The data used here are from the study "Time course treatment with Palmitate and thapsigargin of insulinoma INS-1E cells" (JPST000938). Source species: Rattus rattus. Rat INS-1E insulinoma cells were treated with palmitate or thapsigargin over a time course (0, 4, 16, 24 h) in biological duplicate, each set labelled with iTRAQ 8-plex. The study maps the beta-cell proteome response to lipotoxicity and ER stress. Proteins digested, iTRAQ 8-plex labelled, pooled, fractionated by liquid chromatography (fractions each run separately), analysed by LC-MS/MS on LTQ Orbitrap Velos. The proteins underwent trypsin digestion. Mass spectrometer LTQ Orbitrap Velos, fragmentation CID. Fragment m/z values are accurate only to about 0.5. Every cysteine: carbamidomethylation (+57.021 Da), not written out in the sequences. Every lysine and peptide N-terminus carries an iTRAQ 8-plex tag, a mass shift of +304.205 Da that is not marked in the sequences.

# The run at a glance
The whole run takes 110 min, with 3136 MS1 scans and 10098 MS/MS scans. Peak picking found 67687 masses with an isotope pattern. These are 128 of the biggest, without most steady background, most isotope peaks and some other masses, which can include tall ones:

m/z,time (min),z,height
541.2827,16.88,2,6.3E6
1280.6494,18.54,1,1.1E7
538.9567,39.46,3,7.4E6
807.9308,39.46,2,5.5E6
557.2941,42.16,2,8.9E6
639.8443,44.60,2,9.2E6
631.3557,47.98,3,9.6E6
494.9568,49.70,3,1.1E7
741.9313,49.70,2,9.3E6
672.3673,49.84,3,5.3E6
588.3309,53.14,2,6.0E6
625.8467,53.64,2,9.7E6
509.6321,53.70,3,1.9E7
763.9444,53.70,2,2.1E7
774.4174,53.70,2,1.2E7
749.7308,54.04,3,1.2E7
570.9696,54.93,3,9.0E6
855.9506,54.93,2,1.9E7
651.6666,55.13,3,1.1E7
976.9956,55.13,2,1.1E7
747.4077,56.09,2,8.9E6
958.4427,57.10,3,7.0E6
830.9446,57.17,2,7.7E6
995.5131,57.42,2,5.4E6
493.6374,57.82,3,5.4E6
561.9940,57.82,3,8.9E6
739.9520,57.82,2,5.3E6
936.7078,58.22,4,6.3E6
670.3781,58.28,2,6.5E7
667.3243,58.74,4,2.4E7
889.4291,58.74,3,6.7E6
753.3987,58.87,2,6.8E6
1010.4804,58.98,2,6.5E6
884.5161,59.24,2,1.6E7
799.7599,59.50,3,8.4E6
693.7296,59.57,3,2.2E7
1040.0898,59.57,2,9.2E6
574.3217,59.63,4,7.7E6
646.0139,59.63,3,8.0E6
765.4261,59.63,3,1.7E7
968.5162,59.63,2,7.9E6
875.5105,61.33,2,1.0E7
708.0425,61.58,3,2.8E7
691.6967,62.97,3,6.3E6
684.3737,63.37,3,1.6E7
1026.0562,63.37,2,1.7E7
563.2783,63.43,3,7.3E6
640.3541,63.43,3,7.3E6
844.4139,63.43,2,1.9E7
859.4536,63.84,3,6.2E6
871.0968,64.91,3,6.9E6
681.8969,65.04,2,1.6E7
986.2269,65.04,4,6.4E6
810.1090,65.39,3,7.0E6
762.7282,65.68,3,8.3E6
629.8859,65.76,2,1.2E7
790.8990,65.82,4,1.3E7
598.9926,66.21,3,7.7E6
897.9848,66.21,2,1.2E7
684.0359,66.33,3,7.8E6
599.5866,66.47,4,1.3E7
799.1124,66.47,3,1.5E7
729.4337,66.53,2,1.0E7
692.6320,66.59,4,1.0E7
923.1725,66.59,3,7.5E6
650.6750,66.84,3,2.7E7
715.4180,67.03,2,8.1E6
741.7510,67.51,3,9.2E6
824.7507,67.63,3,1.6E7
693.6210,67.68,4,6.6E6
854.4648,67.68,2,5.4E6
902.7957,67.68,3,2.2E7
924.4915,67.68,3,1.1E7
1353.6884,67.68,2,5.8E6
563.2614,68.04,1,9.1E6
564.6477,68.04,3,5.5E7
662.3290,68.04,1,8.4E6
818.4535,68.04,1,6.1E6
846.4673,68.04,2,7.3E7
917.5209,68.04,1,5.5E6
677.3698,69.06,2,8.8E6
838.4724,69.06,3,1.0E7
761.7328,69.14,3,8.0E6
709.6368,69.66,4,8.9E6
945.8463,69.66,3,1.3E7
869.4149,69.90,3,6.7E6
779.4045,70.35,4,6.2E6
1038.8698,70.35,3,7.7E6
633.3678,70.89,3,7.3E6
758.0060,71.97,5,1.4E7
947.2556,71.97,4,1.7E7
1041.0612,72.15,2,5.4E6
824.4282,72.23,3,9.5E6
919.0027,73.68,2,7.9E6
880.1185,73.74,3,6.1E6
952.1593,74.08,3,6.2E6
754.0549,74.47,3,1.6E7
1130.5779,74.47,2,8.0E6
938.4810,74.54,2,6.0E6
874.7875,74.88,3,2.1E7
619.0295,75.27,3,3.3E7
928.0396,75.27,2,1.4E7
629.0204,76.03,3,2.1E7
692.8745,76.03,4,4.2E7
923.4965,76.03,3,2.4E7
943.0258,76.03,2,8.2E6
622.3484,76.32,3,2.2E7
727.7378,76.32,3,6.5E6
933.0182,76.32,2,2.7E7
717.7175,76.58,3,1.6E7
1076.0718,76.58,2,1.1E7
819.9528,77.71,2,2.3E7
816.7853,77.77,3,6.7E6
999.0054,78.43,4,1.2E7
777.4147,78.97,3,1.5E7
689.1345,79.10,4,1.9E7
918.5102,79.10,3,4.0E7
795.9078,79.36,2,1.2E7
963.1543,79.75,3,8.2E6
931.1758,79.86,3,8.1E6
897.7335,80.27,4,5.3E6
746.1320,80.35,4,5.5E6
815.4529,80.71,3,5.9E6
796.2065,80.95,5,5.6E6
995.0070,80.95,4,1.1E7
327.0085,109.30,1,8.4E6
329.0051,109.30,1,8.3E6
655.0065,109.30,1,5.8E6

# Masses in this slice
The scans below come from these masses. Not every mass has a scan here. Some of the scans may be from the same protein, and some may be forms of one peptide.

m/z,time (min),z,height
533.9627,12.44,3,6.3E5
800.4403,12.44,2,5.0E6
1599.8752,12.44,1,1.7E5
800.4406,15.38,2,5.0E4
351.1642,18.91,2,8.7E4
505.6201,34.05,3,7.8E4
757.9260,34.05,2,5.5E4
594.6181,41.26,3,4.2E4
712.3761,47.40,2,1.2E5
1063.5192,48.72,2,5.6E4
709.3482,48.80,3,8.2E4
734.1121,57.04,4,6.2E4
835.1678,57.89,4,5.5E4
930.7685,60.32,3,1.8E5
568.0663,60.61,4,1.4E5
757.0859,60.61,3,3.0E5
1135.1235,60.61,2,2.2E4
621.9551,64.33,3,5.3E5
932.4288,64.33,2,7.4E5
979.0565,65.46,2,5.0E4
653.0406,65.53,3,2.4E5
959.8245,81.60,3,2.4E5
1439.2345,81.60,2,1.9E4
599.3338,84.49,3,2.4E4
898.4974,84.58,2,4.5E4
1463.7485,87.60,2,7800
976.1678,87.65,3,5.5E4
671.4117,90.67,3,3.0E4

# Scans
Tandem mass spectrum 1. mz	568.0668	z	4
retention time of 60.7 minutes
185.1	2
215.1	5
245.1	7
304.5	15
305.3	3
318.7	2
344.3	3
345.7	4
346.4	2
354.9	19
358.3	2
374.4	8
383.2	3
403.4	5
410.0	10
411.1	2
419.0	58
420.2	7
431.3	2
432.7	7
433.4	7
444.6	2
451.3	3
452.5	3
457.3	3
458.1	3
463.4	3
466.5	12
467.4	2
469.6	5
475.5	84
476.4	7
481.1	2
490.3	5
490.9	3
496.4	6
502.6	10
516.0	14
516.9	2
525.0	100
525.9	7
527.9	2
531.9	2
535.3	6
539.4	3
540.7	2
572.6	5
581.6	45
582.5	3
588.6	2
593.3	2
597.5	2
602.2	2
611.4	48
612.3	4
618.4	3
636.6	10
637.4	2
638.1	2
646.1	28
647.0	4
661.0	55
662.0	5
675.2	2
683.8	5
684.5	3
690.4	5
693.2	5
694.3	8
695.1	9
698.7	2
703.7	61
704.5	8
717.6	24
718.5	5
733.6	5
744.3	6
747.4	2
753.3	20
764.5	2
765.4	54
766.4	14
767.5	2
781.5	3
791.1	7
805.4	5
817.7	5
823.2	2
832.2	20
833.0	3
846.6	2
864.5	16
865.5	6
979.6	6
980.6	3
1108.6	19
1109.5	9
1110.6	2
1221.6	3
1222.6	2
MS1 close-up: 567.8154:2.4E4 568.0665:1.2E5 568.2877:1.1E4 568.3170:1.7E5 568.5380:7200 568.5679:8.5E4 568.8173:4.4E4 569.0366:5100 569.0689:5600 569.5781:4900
First choice: DDTEVDELVLQTKR
Est. probability: 99%
Protein: Tyrosine-protein kinase BAZ1B (Baz1b, A6J0E2, Rattus norvegicus)
Peak labels:
y2++ 304.5
y3++ 354.9
y4++ 419.0
y5++ 475.5
y6++ 525.0
y7++ 581.6
y8++ 646.1
y9++ 703.7
y10++ 753.3
y10+++ 502.6
y11++ 817.7
b2+ 535.3
b3+ 636.6
b4+ 765.4
b5+ 864.5
b6+ 979.6
b7+ 1108.6
b8+ 1221.6
b8++ 611.4
b9++ 661.0
b10++ 717.6
b12++ 832.2
b3-H2O+ 618.4
b4-H2O+ 747.4
b3+ iso1 637.4
b4+ iso1 766.4
b5+ iso1 865.5
b6+ iso1 980.6
b7+ iso1 1109.5
b8+ iso1 1222.6

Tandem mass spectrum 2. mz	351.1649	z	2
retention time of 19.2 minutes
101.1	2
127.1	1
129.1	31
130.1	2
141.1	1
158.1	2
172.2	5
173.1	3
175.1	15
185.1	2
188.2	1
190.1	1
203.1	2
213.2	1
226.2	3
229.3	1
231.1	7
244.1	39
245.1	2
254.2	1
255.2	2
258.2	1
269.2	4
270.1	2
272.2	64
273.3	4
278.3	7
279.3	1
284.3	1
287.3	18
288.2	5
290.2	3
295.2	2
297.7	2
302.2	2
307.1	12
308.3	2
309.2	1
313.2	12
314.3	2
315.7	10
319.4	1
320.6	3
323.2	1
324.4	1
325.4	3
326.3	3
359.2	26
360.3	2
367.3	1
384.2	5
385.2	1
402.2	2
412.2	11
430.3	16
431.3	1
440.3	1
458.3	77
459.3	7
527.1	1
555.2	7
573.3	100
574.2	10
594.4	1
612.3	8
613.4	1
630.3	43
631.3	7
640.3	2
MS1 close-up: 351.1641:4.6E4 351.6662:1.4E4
First choice: unknown

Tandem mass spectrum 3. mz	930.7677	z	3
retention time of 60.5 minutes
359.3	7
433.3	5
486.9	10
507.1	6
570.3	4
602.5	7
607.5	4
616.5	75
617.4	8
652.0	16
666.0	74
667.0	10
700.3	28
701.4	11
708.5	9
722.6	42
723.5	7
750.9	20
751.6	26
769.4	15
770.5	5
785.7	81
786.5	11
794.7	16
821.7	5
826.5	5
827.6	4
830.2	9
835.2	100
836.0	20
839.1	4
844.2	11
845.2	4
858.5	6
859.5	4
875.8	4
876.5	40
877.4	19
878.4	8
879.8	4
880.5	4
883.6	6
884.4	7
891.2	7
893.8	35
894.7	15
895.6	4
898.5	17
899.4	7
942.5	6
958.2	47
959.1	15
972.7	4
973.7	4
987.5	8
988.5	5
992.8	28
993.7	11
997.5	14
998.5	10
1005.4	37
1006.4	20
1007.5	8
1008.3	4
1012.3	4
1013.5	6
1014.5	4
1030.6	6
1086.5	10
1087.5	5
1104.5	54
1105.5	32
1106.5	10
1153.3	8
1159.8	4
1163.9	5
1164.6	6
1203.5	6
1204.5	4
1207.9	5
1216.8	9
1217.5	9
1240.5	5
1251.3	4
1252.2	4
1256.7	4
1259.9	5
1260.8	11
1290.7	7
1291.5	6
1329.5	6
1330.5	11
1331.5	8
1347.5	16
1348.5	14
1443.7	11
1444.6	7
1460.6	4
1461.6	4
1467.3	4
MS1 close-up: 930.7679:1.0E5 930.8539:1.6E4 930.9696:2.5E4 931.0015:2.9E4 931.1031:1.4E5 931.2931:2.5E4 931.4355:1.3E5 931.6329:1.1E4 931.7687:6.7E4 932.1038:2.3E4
First choice: no peptide assigned

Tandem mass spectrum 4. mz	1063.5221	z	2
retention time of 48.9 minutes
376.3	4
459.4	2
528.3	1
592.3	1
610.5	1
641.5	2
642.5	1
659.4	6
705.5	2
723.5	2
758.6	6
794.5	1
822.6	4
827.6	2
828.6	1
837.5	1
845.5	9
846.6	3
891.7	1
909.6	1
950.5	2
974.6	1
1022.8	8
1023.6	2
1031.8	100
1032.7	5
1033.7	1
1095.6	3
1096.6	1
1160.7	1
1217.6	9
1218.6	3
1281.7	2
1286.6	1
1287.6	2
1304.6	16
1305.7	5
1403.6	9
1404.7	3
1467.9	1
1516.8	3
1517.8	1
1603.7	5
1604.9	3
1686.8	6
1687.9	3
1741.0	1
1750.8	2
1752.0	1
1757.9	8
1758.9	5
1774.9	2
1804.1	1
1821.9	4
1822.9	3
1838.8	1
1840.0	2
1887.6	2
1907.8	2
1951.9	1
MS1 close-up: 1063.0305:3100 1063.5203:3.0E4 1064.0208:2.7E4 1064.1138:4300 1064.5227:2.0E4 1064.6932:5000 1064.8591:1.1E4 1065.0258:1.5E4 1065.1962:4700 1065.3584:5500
First choice: AM[Oxidation]SLVSGEGEGEQNEIR
Est. probability: 99%
Protein: Inositol 1,4,5-trisphosphate-gated calcium channel ITPR3 (Itpr3, Q63269, Rattus norvegicus)
Peak labels:
y5+ 659.4
y7+ 845.5
y9+ 1031.8
y11+ 1217.6
y12+ 1304.6
y13+ 1403.6
y14+ 1516.8
y15+ 1603.7
y16+ 1750.8
b1+ 376.3
b4+ 723.5
b5+ 822.6
b8+ 1095.6
b10+ 1281.7
b15+ 1838.8
y12-H2O+ 1286.6
y12-NH3+ 1287.6
b3-H2O+ 592.3
b15-NH3+ 1821.9
y7+ iso1 846.6
y9+ iso1 1032.7
b8+ iso1 1096.6
y11+ iso1 1218.6
y12+ iso1 1305.7
y13+ iso1 1404.7
y14+ iso1 1517.8
y15+ iso1 1604.9
y16+ iso1 1752.0
b15-NH3+ iso1 1822.9
b15+ iso1 1840.0

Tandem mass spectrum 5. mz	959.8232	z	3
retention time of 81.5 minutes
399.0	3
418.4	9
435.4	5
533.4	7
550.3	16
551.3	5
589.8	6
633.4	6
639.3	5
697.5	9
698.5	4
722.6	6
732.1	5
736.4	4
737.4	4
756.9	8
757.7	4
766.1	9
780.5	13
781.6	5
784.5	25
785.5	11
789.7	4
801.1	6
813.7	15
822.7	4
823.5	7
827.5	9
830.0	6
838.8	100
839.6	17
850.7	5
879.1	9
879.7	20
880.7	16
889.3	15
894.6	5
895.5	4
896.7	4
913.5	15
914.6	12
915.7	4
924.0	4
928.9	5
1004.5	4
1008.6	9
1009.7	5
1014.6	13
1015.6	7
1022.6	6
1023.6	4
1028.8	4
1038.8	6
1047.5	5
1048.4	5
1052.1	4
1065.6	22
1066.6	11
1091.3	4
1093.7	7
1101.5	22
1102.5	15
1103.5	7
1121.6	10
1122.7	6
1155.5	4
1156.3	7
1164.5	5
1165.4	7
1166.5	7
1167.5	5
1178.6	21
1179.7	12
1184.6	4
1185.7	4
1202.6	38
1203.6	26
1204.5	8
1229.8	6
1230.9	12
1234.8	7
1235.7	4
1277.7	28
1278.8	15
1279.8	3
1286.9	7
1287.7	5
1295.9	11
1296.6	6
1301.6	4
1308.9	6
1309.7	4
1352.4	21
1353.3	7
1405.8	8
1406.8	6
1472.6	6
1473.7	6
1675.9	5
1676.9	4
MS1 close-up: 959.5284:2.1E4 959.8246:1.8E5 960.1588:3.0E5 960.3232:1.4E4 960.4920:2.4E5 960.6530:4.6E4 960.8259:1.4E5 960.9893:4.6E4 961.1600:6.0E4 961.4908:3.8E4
First choice: SQLFVEGLVQGNVTSTESM[Oxidation]DFLR
Est. probability: 99%
Protein: Nardilysin (Nrdc, P47245, Rattus norvegicus)
Peak labels:
y3+ 435.4
y4+ 550.3
y5+ 697.5
y6+ 784.5
y7+ 913.5
y8+ 1014.6
y9+ 1101.5
y10+ 1202.6
y11+ 1301.6
y13+ 1472.6
y14++ 801.1
b3+ 633.4
b4+ 780.5
b5+ 879.7
b6+ 1008.6
b7+ 1065.6
b8+ 1178.6
b9+ 1277.7
b10+ 1405.8
b11++ 732.1
b13+ 1675.9
b13++ 838.8
b14++ 889.3
b21++ 1295.9
b22++ 1352.4
y3-NH3+ 418.4
y10-H2O+ 1184.6
y5+ iso1 698.5
b4+ iso1 781.6
y6+ iso1 785.5
b6+ iso1 1009.7
y8+ iso1 1015.6
b7+ iso1 1066.6
y9+ iso1 1102.5
y10+ iso1 1203.6
b9+ iso1 1278.8
b10+ iso1 1406.8
y13+ iso1 1473.7
b13+ iso1 1676.9

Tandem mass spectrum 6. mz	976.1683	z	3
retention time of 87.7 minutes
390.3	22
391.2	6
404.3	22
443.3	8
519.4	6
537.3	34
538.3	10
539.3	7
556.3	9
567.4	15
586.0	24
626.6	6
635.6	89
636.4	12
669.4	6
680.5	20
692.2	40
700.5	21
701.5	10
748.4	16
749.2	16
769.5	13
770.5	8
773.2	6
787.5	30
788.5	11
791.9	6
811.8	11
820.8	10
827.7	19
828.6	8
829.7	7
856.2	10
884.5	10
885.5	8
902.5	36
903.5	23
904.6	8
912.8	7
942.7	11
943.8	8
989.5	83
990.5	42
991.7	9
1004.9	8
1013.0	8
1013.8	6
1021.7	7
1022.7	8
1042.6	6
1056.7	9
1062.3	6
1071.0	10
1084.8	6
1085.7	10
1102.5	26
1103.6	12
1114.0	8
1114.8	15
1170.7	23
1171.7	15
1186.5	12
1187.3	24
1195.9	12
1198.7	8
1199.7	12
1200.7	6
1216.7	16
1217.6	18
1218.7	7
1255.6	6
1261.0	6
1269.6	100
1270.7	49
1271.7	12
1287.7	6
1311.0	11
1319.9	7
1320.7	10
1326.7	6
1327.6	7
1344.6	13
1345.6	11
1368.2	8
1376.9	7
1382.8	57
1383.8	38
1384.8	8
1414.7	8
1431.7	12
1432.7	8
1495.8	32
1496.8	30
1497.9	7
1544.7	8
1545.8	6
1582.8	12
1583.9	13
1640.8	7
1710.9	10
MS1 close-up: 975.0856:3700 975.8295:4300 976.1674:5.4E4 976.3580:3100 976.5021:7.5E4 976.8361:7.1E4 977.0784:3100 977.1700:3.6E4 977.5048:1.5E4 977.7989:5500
First choice: VYLFDNNVILSGANLSDSYFTNR
Est. probability: 99%
Protein: CDP-diacylglycerol--glycerol-3-phosphate 3-phosphatidyltransferase (Pgs1, A6HL41, Rattus norvegicus)
Peak labels:
y3+ 390.3
y4+ 537.3
y5+ 700.5
y6+ 787.5
y7+ 902.5
y8+ 989.5
y9+ 1102.5
y10+ 1216.7
y11+ 1287.7
y12+ 1344.6
y13+ 1431.7
y14+ 1544.7
y14++ 773.2
b1+ 404.3
b2+ 567.4
b3+ 680.5
b4+ 827.7
b5+ 942.7
b6+ 1056.7
b7+ 1170.7
b9+ 1382.8
b9++ 692.2
b10+ 1495.8
b11+ 1582.8
b11++ 791.9
b13+ 1710.9
b13++ 856.2
b16++ 1013.0
b17++ 1071.0
b18++ 1114.0
b19++ 1195.9
b21++ 1319.9
b22++ 1376.9
y4-H2O+ 519.4
y6-H2O+ 769.5
y7-H2O+ 884.5
y10-H2O+ 1198.7
y12-H2O+ 1326.7
y12-NH3+ 1327.6
y15-NH3+ 1640.8
b12-H2O++ 811.8
b21-H2O++ 1311.0
b8++ or y11-H2O++ 635.6
b12++ or y15-H2O++ 820.8
y3+ iso1 391.2
y4+ iso1 538.3
y5+ iso1 701.5
y6+ iso1 788.5
b4+ iso1 828.6
y7+ iso1 903.5
b5+ iso1 943.8
y8+ iso1 990.5
y9+ iso1 1103.6
b7+ iso1 1171.7
y12+ iso1 1345.6
b9+ iso1 1383.8
y13+ iso1 1432.7
b10+ iso1 1496.8
y14+ iso1 1545.8
b11+ iso1 1583.9

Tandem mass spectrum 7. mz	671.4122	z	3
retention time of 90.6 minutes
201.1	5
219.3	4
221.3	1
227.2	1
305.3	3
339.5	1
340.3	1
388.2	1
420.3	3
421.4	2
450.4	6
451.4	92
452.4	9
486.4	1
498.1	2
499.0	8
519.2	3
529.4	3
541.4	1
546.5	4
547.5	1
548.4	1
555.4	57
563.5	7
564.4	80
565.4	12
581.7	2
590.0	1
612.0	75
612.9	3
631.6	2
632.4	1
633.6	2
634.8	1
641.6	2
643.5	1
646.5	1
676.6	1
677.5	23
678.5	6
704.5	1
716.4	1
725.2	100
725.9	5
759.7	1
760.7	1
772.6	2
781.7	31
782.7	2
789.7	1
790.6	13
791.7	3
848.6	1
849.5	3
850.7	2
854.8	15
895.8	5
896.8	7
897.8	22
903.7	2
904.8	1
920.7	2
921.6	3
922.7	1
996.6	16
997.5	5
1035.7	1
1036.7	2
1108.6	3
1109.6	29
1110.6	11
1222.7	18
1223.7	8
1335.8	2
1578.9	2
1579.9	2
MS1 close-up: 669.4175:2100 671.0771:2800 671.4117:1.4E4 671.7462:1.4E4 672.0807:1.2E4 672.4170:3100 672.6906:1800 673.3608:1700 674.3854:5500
First choice: DVNTDFLLILLK
Est. probability: 99%
Protein: ATP-dependent RNA helicase DHX30 (Dhx30, Q5BJS0, Rattus norvegicus)
Peak labels:
y1+ 451.4
y2+ 564.4
y3+ 677.5
y4+ 790.6
b1+ 420.3
b3+ 633.6
b5+ 849.5
b6+ 996.6
b6++ 499.0
b7+ 1109.6
b7++ 555.4
b8+ 1222.7
b8++ 612.0
b9+ 1335.8
b10++ 725.2
b11++ 781.7
y1+ iso1 452.4
y2+ iso1 565.4
y3+ iso1 678.5
y4+ iso1 791.7
b5+ iso1 850.7
b6+ iso1 997.5
b7+ iso1 1110.6
b8+ iso1 1223.7

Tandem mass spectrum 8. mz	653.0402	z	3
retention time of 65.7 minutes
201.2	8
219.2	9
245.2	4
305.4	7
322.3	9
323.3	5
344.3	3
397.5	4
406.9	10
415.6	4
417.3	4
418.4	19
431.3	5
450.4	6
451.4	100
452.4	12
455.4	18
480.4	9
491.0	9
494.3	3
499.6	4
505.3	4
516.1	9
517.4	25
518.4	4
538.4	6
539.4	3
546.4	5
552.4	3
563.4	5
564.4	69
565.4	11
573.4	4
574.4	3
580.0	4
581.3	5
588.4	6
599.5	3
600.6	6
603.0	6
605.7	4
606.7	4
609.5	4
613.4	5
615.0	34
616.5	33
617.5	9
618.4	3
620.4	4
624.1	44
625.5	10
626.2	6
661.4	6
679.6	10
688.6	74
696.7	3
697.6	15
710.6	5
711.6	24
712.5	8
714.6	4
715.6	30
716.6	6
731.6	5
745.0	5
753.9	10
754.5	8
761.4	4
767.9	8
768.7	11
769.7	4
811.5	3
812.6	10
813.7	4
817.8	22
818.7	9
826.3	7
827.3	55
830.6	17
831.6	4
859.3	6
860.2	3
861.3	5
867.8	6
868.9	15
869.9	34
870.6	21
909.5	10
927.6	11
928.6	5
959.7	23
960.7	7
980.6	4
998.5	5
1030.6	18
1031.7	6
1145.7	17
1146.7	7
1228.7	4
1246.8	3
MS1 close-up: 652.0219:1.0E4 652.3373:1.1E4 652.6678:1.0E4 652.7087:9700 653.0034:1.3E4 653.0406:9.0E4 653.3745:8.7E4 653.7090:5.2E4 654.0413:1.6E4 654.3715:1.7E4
First choice: IVVVDEADTM[Oxidation]LK
Est. probability: 99%
Protein: Probable ATP-dependent RNA helicase DDX59 (Ddx59, D4A2T7, Rattus norvegicus)
Peak labels:
y1+ 451.4
y2+ 564.4
y3+ 711.6
y4++ 406.9
y5+ 927.6
b1+ 418.4
b2+ 517.4
b3+ 616.5
b4+ 715.6
b5+ 830.6
b6+ 959.7
b6++ 480.4
b7+ 1030.6
b7++ 516.1
b8+ 1145.7
b8++ 573.4
b9+ 1246.8
b9++ 624.1
b11++ 753.9
y5-H2O+ 909.5
y6-H2O+ 980.6
y6-H2O++ 491.0
b9-H2O++ 615.0
b10-H2O++ 688.6
b4-H2O+ or b10++ 697.6
y4+ or b5-H2O+ 812.6
y1+ iso1 452.4
b2+ iso1 518.4
y2+ iso1 565.4
b3+ iso1 617.5
y3+ iso1 712.5
b4+ iso1 716.6
b5+ iso1 831.6
y5+ iso1 928.6
b6+ iso1 960.7
b7+ iso1 1031.7
b8+ iso1 1146.7

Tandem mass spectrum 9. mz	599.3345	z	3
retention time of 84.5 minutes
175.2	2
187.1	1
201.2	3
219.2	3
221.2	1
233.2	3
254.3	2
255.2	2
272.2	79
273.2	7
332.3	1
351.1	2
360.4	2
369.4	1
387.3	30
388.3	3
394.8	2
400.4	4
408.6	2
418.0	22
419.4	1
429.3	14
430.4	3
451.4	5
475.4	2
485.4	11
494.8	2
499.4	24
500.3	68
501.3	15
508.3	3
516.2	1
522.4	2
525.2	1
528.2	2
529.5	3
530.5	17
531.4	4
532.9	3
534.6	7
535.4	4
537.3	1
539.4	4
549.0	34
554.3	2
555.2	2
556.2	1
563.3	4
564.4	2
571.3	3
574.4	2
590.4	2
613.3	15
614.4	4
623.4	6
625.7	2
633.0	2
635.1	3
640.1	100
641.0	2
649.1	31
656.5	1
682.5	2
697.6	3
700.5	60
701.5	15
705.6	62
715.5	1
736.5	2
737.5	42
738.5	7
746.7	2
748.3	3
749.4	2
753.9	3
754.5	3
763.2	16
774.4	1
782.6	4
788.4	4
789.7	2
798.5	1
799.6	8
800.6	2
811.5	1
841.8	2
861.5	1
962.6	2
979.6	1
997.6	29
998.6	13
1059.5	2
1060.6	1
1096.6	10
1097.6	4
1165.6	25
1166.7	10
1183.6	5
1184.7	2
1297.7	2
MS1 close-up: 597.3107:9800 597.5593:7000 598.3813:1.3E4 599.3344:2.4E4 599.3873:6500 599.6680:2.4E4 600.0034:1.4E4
First choice: LGDFPYVSILDPR
Est. probability: 99%
Protein: UBX domain-containing protein 7 (Ubxn7, A6IRS3, Rattus norvegicus)
Peak labels:
y2+ 272.2
y3+ 387.3
y4+ 500.3
y5+ 613.3
y6+ 700.5
y7+ 799.6
y7++ 400.4
y8+ 962.6
y9+ 1059.5
y9++ 530.5
b3+ 590.4
b4+ 737.5
b5++ 418.0
b6+ 997.6
b6++ 499.4
b7+ 1096.6
b7++ 549.0
b8+ 1183.6
b9++ 649.1
b10++ 705.6
b11++ 763.2
y2-H2O+ 254.3
b8-H2O+ 1165.6
b9-H2O++ 640.1
y3+ iso1 388.3
y4+ iso1 501.3
y5+ iso1 614.4
y6+ iso1 701.5
b4+ iso1 738.5
y7+ iso1 800.6
b6+ iso1 998.6
y9+ iso1 1060.6
b7+ iso1 1097.6
b8-H2O+ iso1 1166.7
b8+ iso1 1184.7

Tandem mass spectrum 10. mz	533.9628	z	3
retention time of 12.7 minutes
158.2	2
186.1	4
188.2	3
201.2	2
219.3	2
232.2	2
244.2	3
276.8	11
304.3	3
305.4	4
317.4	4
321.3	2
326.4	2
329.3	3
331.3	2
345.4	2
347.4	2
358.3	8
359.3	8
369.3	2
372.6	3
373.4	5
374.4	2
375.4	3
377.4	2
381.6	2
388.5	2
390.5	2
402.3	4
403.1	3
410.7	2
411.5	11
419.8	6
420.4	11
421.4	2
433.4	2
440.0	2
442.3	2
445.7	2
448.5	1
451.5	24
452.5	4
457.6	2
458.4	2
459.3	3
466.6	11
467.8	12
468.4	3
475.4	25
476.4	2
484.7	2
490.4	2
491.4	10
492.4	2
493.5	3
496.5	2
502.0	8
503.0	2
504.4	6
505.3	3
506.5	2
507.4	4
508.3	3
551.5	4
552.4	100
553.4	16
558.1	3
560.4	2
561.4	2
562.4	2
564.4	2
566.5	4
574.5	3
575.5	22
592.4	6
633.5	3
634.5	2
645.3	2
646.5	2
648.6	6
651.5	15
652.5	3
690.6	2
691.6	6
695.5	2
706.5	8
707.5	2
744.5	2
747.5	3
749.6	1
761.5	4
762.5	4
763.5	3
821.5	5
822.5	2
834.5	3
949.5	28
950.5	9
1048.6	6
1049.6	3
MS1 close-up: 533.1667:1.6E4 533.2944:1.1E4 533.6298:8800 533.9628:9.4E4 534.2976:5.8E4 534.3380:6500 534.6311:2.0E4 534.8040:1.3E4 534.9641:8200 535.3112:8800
First choice: DATNDQVTK
Est. probability: 99%
Protein: Isocitrate dehydrogenase [NADP] cytoplasmic (Idh1, P41562, Rattus norvegicus)
Peak labels:
y1+ 451.5
y2+ 552.4
y2++ 276.8
y3+ 651.5
b1+ 420.4
b2+ 491.4
b3+ 592.4
b4+ 706.5
b5+ 821.5
b5++ 411.5
b6+ 949.5
b6++ 475.4
b7+ 1048.6
b8++ 575.5
y3-H2O+ 633.5
b6-H2O++ 466.6
a3+ 564.4
b1+ iso1 421.4
y1+ iso1 452.5
b2+ iso1 492.4
y2+ iso1 553.4
y3+ iso1 652.5
b4+ iso1 707.5
b5+ iso1 822.5
b6+ iso1 950.5
b7+ iso1 1049.6

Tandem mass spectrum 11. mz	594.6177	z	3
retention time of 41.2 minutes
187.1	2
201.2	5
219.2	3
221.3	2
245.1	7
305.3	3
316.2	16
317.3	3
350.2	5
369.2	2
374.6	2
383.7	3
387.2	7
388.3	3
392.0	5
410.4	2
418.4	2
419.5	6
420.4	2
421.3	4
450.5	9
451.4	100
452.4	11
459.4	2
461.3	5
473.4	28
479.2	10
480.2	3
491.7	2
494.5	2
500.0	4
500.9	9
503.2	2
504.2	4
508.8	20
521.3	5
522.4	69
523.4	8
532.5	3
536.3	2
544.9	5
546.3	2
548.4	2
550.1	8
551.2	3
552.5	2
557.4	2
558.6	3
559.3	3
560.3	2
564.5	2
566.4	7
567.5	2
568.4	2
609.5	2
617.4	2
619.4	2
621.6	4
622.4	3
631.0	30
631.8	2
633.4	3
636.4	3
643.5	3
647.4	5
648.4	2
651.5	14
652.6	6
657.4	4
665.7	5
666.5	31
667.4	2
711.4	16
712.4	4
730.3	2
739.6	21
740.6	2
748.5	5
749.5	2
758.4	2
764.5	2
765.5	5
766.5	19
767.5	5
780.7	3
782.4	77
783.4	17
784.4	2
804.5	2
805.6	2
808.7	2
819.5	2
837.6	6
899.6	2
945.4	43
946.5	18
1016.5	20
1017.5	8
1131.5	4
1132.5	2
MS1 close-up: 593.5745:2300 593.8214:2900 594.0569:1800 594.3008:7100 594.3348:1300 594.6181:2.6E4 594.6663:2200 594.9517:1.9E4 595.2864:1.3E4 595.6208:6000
First choice: no reliable match

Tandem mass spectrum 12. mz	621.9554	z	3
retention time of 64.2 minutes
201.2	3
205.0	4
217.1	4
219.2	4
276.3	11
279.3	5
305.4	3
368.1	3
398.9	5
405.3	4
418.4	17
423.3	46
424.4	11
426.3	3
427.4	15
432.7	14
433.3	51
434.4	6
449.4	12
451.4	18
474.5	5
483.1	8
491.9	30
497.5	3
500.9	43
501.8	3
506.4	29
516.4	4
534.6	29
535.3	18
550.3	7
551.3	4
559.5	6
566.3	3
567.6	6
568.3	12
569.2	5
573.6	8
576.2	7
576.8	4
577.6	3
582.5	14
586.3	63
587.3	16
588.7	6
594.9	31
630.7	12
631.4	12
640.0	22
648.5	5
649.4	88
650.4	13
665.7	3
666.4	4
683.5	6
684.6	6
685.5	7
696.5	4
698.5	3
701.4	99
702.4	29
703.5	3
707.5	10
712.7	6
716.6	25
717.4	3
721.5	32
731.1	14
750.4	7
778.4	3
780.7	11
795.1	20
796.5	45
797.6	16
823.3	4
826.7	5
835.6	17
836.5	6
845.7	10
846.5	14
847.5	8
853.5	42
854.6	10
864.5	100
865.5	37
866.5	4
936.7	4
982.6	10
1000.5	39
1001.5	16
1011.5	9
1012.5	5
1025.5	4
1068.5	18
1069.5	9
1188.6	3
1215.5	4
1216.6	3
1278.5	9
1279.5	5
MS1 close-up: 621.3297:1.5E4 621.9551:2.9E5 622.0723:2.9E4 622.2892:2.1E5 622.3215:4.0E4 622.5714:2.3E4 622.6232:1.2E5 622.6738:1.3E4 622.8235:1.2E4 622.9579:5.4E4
First choice: QTDFGM[Oxidation]YDYFTR
Est. probability: 99%
Protein: Phosphatidylinositol 4-kinase alpha (Pi4ka, O08662, Rattus norvegicus)
Peak labels:
y2+ 276.3
y3+ 423.3
y4+ 586.3
y5+ 701.4
y6+ 864.5
y6++ 432.7
y7+ 1011.5
y8+ 1068.5
y11++ 716.6
b1+ 433.3
b3+ 649.4
b4+ 796.5
b5+ 853.5
b5++ 427.4
b6+ 1000.5
b6++ 500.9
b7++ 582.5
b8+ 1278.5
b8++ 640.0
b9++ 721.5
b10++ 795.1
b11++ 845.7
y4-H2O+ 568.3
y6-H2O+ 846.5
y11-H2O++ 707.5
b2-H2O+ 516.4
b3-H2O+ 631.4
b4-H2O+ 778.4
b5-H2O+ 835.6
b6-H2O++ 491.9
a2+ or y7++ 506.4
y3+ iso1 424.4
b1+ iso1 434.4
y4-H2O+ iso1 569.2
y4+ iso1 587.3
b3+ iso1 650.4
y5+ iso1 702.4
b4+ iso1 797.6
y6-H2O+ iso1 847.5
b5+ iso1 854.6
y6+ iso1 865.5
b6+ iso1 1001.5
y7+ iso1 1012.5
y8+ iso1 1069.5
b8+ iso1 1279.5

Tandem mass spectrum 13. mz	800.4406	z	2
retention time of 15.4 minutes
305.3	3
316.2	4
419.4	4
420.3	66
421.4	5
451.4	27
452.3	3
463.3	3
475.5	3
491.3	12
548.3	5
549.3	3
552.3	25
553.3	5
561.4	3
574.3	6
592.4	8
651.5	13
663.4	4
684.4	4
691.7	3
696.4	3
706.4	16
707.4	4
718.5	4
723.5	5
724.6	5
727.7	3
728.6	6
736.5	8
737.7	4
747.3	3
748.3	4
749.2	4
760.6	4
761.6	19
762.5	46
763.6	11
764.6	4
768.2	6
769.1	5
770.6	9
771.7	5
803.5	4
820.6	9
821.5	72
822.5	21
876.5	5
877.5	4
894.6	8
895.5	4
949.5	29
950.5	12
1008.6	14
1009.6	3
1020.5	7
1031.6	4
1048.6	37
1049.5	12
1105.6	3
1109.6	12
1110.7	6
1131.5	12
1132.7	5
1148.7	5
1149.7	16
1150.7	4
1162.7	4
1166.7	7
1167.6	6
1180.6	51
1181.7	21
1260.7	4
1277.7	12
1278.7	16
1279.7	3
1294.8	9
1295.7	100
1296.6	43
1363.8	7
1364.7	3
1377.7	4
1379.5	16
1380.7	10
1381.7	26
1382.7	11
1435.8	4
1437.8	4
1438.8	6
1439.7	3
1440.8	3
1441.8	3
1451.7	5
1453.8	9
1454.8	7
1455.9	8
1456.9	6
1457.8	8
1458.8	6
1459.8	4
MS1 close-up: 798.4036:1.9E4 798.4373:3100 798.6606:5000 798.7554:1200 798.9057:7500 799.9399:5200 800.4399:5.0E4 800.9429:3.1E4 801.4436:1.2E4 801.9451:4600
The same neutral mass as scan 10, in a different charge state, but 3 min later. Shared peaks include scan 10's b3+, b4+, b5+, b6+, b7+, y1+, y2+ and y3+.
First choice: DATNDQVTK
Est. probability: 99%
Protein: Isocitrate dehydrogenase [NADP] cytoplasmic (Idh1, P41562, Rattus norvegicus)
Peak labels:
y1+ 451.4
y2+ 552.3
y3+ 651.5
y5+ 894.6
y6+ 1008.6
y7+ 1109.6
y8+ 1180.6
b1+ 420.3
b2+ 491.3
b3+ 592.4
b4+ 706.4
b5+ 821.5
b6+ 949.5
b7+ 1048.6
b8+ 1149.7
y4-H2O+ 761.6
y4-NH3+ 762.5
y5-H2O+ 876.5
y8-H2O+ 1162.7
b3-H2O+ 574.3
b5-H2O+ 803.5
b7-NH3+ 1031.6
b8-H2O+ 1131.5
a2+ 463.3
a7+ 1020.5
b1+ iso1 421.4
y1+ iso1 452.3
y2+ iso1 553.3
b4+ iso1 707.4
y4-NH3+ iso1 763.6
b5+ iso1 822.5
y5+ iso1 895.5
b6+ iso1 950.5
y6+ iso1 1009.6
b7+ iso1 1049.5
y7+ iso1 1110.7
b8+ iso1 1150.7
y8+ iso1 1181.7

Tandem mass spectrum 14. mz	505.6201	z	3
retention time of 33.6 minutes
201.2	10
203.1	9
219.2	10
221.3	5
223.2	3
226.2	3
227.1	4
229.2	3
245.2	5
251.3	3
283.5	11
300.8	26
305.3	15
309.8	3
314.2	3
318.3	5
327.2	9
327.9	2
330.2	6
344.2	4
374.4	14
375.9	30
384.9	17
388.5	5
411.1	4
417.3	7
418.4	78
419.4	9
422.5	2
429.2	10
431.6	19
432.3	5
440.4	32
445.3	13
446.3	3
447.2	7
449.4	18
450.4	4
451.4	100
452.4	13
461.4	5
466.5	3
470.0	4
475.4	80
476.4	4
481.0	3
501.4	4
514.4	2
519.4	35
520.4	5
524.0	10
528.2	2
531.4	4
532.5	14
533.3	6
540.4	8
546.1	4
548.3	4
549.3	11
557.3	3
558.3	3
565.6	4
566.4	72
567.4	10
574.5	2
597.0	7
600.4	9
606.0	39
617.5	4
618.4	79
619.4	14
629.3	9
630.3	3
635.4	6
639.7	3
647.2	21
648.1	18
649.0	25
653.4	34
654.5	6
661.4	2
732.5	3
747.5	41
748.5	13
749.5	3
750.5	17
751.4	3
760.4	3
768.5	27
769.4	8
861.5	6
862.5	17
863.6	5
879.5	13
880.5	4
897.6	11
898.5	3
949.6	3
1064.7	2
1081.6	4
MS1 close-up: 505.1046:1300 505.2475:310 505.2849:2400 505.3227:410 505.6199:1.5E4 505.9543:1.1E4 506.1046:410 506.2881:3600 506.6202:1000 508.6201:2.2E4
First choice: ITVEDSDK
Est. probability: 99%
Protein: Mitochondrial disaggregase (Clpb, Q9WTT2, Rattus norvegicus)
Peak labels:
y1+ 451.4
y2+ 566.4
y3+ 653.4
y3++ 327.2
y4+ 768.5
y4++ 384.9
y5+ 897.6
y5++ 449.4
b1+ 418.4
b2+ 519.4
b3+ 618.4
b4+ 747.5
b4++ 374.4
b5+ 862.5
b6+ 949.6
b6++ 475.4
b7+ 1064.7
y3-H2O+ 635.4
y4-H2O+ 750.5
y4-H2O++ 375.9
y5-H2O+ 879.5
y5-H2O++ 440.4
b2-H2O+ 501.4
b3-H2O+ 600.4
b7-H2O++ 524.0
y7++ or y2-NH3+ 549.3
b1+ iso1 419.4
y1+ iso1 452.4
b2+ iso1 520.4
y2+ iso1 567.4
b3+ iso1 619.4
y3+ iso1 654.5
b4+ iso1 748.5
y4+ iso1 769.4
b5+ iso1 863.6
y5+ iso1 898.5

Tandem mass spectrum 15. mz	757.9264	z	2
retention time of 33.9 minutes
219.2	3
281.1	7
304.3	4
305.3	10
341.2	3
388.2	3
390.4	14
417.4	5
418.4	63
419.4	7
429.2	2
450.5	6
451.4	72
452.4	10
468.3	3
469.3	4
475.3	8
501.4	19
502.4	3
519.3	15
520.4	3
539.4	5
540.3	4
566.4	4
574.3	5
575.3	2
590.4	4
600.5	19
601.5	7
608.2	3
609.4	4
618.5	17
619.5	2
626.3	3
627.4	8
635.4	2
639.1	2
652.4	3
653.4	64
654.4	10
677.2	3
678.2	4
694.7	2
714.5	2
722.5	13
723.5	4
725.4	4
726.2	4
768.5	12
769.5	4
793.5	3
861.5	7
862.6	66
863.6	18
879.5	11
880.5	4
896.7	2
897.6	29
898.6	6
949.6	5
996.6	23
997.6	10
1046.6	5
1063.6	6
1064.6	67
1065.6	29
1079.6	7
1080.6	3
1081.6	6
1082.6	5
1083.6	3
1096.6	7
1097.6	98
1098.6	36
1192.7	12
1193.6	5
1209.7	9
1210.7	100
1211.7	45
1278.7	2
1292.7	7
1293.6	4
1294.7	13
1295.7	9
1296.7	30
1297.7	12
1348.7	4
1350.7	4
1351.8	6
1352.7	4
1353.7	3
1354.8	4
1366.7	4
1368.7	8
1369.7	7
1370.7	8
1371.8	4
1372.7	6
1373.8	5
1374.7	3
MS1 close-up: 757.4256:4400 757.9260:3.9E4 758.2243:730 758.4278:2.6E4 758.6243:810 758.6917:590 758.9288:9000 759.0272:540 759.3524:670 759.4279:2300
Same neutral mass as scan 14, at another charge and at about the same time. Shared peaks include scan 14's b5+, b6+, b7+, y1+, y2+, y3+, y4+ and y5+.
First choice: ITVEDSDK
Est. probability: 99%
Protein: Mitochondrial disaggregase (Clpb, Q9WTT2, Rattus norvegicus)
Peak labels:
y1+ 451.4
y2+ 566.4
y3+ 653.4
y4+ 768.5
y5+ 897.6
y6+ 996.6
y7+ 1097.6
b1+ 418.4
b2+ 519.3
b3+ 618.5
b5+ 862.6
b6+ 949.6
b7+ 1064.6
y3-H2O+ 635.4
y5-H2O+ 879.5
y7-H2O+ 1079.6
b2-H2O+ 501.4
b3-H2O+ 600.5
b7-H2O+ 1046.6
a1+ 390.4
a3+ 590.4
b1+ iso1 419.4
y1+ iso1 452.4
b2-H2O+ iso1 502.4
b2+ iso1 520.4
b3-H2O+ iso1 601.5
b3+ iso1 619.5
y3+ iso1 654.4
y4+ iso1 769.5
b5+ iso1 863.6
y5+ iso1 898.6
y6+ iso1 997.6
b7+ iso1 1065.6
y7+ iso1 1098.6

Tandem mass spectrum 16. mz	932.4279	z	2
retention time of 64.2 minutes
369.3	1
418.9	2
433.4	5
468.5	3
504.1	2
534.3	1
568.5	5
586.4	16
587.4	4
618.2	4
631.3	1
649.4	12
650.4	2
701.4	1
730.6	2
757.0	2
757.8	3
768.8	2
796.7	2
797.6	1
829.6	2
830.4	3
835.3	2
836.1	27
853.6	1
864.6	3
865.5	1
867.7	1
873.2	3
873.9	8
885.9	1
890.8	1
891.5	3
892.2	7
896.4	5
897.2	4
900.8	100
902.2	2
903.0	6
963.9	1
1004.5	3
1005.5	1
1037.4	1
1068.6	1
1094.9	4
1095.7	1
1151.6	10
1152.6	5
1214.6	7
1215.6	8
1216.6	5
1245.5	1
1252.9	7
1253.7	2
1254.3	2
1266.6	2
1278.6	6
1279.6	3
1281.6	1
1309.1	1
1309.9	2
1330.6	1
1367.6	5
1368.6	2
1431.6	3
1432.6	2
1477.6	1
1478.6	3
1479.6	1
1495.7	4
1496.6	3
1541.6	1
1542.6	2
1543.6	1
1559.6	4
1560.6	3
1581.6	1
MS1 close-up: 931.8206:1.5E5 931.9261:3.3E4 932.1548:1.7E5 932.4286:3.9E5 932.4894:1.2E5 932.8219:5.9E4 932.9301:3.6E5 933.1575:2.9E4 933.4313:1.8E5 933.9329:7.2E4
Same neutral mass as scan 12, at another charge and at about the same time. Shared peaks include that scan's b1+, b3+, b8+, y4+, y5+ and y6+.
First choice: QTDFGM[Oxidation]YDYFTR
Est. probability: 99%
Protein: Phosphatidylinositol 4-kinase alpha (Pi4ka, O08662, Rattus norvegicus)
Peak labels:
y4+ 586.4
y5+ 701.4
y6+ 864.6
y9+ 1215.6
y11+ 1431.6
b1+ 433.4
b3+ 649.4
b8+ 1278.6
y4+ iso1 587.4
b3+ iso1 650.4
y6+ iso1 865.5
y9+ iso1 1216.6
b8+ iso1 1279.6
y11+ iso1 1432.6

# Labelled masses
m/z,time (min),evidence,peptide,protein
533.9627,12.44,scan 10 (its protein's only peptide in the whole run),DATNDQVTK,Idh1 (rests on one peptide)
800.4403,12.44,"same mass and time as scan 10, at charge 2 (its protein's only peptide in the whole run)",DATNDQVTK,Idh1 (rests on one peptide)
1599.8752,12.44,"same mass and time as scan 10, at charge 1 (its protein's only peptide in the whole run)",DATNDQVTK,Idh1 (rests on one peptide)
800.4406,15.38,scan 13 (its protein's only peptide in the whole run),DATNDQVTK,Idh1 (rests on one peptide)
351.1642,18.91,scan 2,unknown,-
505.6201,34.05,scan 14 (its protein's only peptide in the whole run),ITVEDSDK,Clpb (rests on one peptide)
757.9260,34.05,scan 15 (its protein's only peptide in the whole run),ITVEDSDK,Clpb (rests on one peptide)
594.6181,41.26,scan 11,unknown,-
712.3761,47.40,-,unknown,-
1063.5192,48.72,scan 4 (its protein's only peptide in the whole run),AM[Oxidation]SLVSGEGEGEQNEIR,Itpr3 (rests on one peptide)
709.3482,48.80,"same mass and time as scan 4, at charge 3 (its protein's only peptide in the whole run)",AM[Oxidation]SLVSGEGEGEQNEIR,Itpr3 (rests on one peptide)
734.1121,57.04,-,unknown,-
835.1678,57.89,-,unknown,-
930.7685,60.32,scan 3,unknown,-
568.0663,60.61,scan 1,DDTEVDELVLQTKR,Baz1b
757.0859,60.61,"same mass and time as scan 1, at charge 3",DDTEVDELVLQTKR,Baz1b
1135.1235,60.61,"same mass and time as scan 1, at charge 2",DDTEVDELVLQTKR,Baz1b
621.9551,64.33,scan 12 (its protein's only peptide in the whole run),QTDFGM[Oxidation]YDYFTR,Pi4ka (rests on one peptide)
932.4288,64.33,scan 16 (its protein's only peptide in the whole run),QTDFGM[Oxidation]YDYFTR,Pi4ka (rests on one peptide)
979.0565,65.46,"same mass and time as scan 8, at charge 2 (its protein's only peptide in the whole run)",IVVVDEADTM[Oxidation]LK,Ddx59 (rests on one peptide)
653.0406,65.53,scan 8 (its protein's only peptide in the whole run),IVVVDEADTM[Oxidation]LK,Ddx59 (rests on one peptide)
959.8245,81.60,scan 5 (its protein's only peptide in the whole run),SQLFVEGLVQGNVTSTESM[Oxidation]DFLR,Nrdc (rests on one peptide)
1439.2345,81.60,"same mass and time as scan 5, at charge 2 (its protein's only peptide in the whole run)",SQLFVEGLVQGNVTSTESM[Oxidation]DFLR,Nrdc (rests on one peptide)
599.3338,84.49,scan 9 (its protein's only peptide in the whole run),LGDFPYVSILDPR,Ubxn7 (rests on one peptide)
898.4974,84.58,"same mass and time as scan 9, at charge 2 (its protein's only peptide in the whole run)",LGDFPYVSILDPR,Ubxn7 (rests on one peptide)
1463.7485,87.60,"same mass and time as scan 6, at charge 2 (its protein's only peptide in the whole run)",VYLFDNNVILSGANLSDSYFTNR,Pgs1 (rests on one peptide)
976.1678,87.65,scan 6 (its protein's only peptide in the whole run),VYLFDNNVILSGANLSDSYFTNR,Pgs1 (rests on one peptide)
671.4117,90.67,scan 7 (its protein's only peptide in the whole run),DVNTDFLLILLK,Dhx30 (rests on one peptide)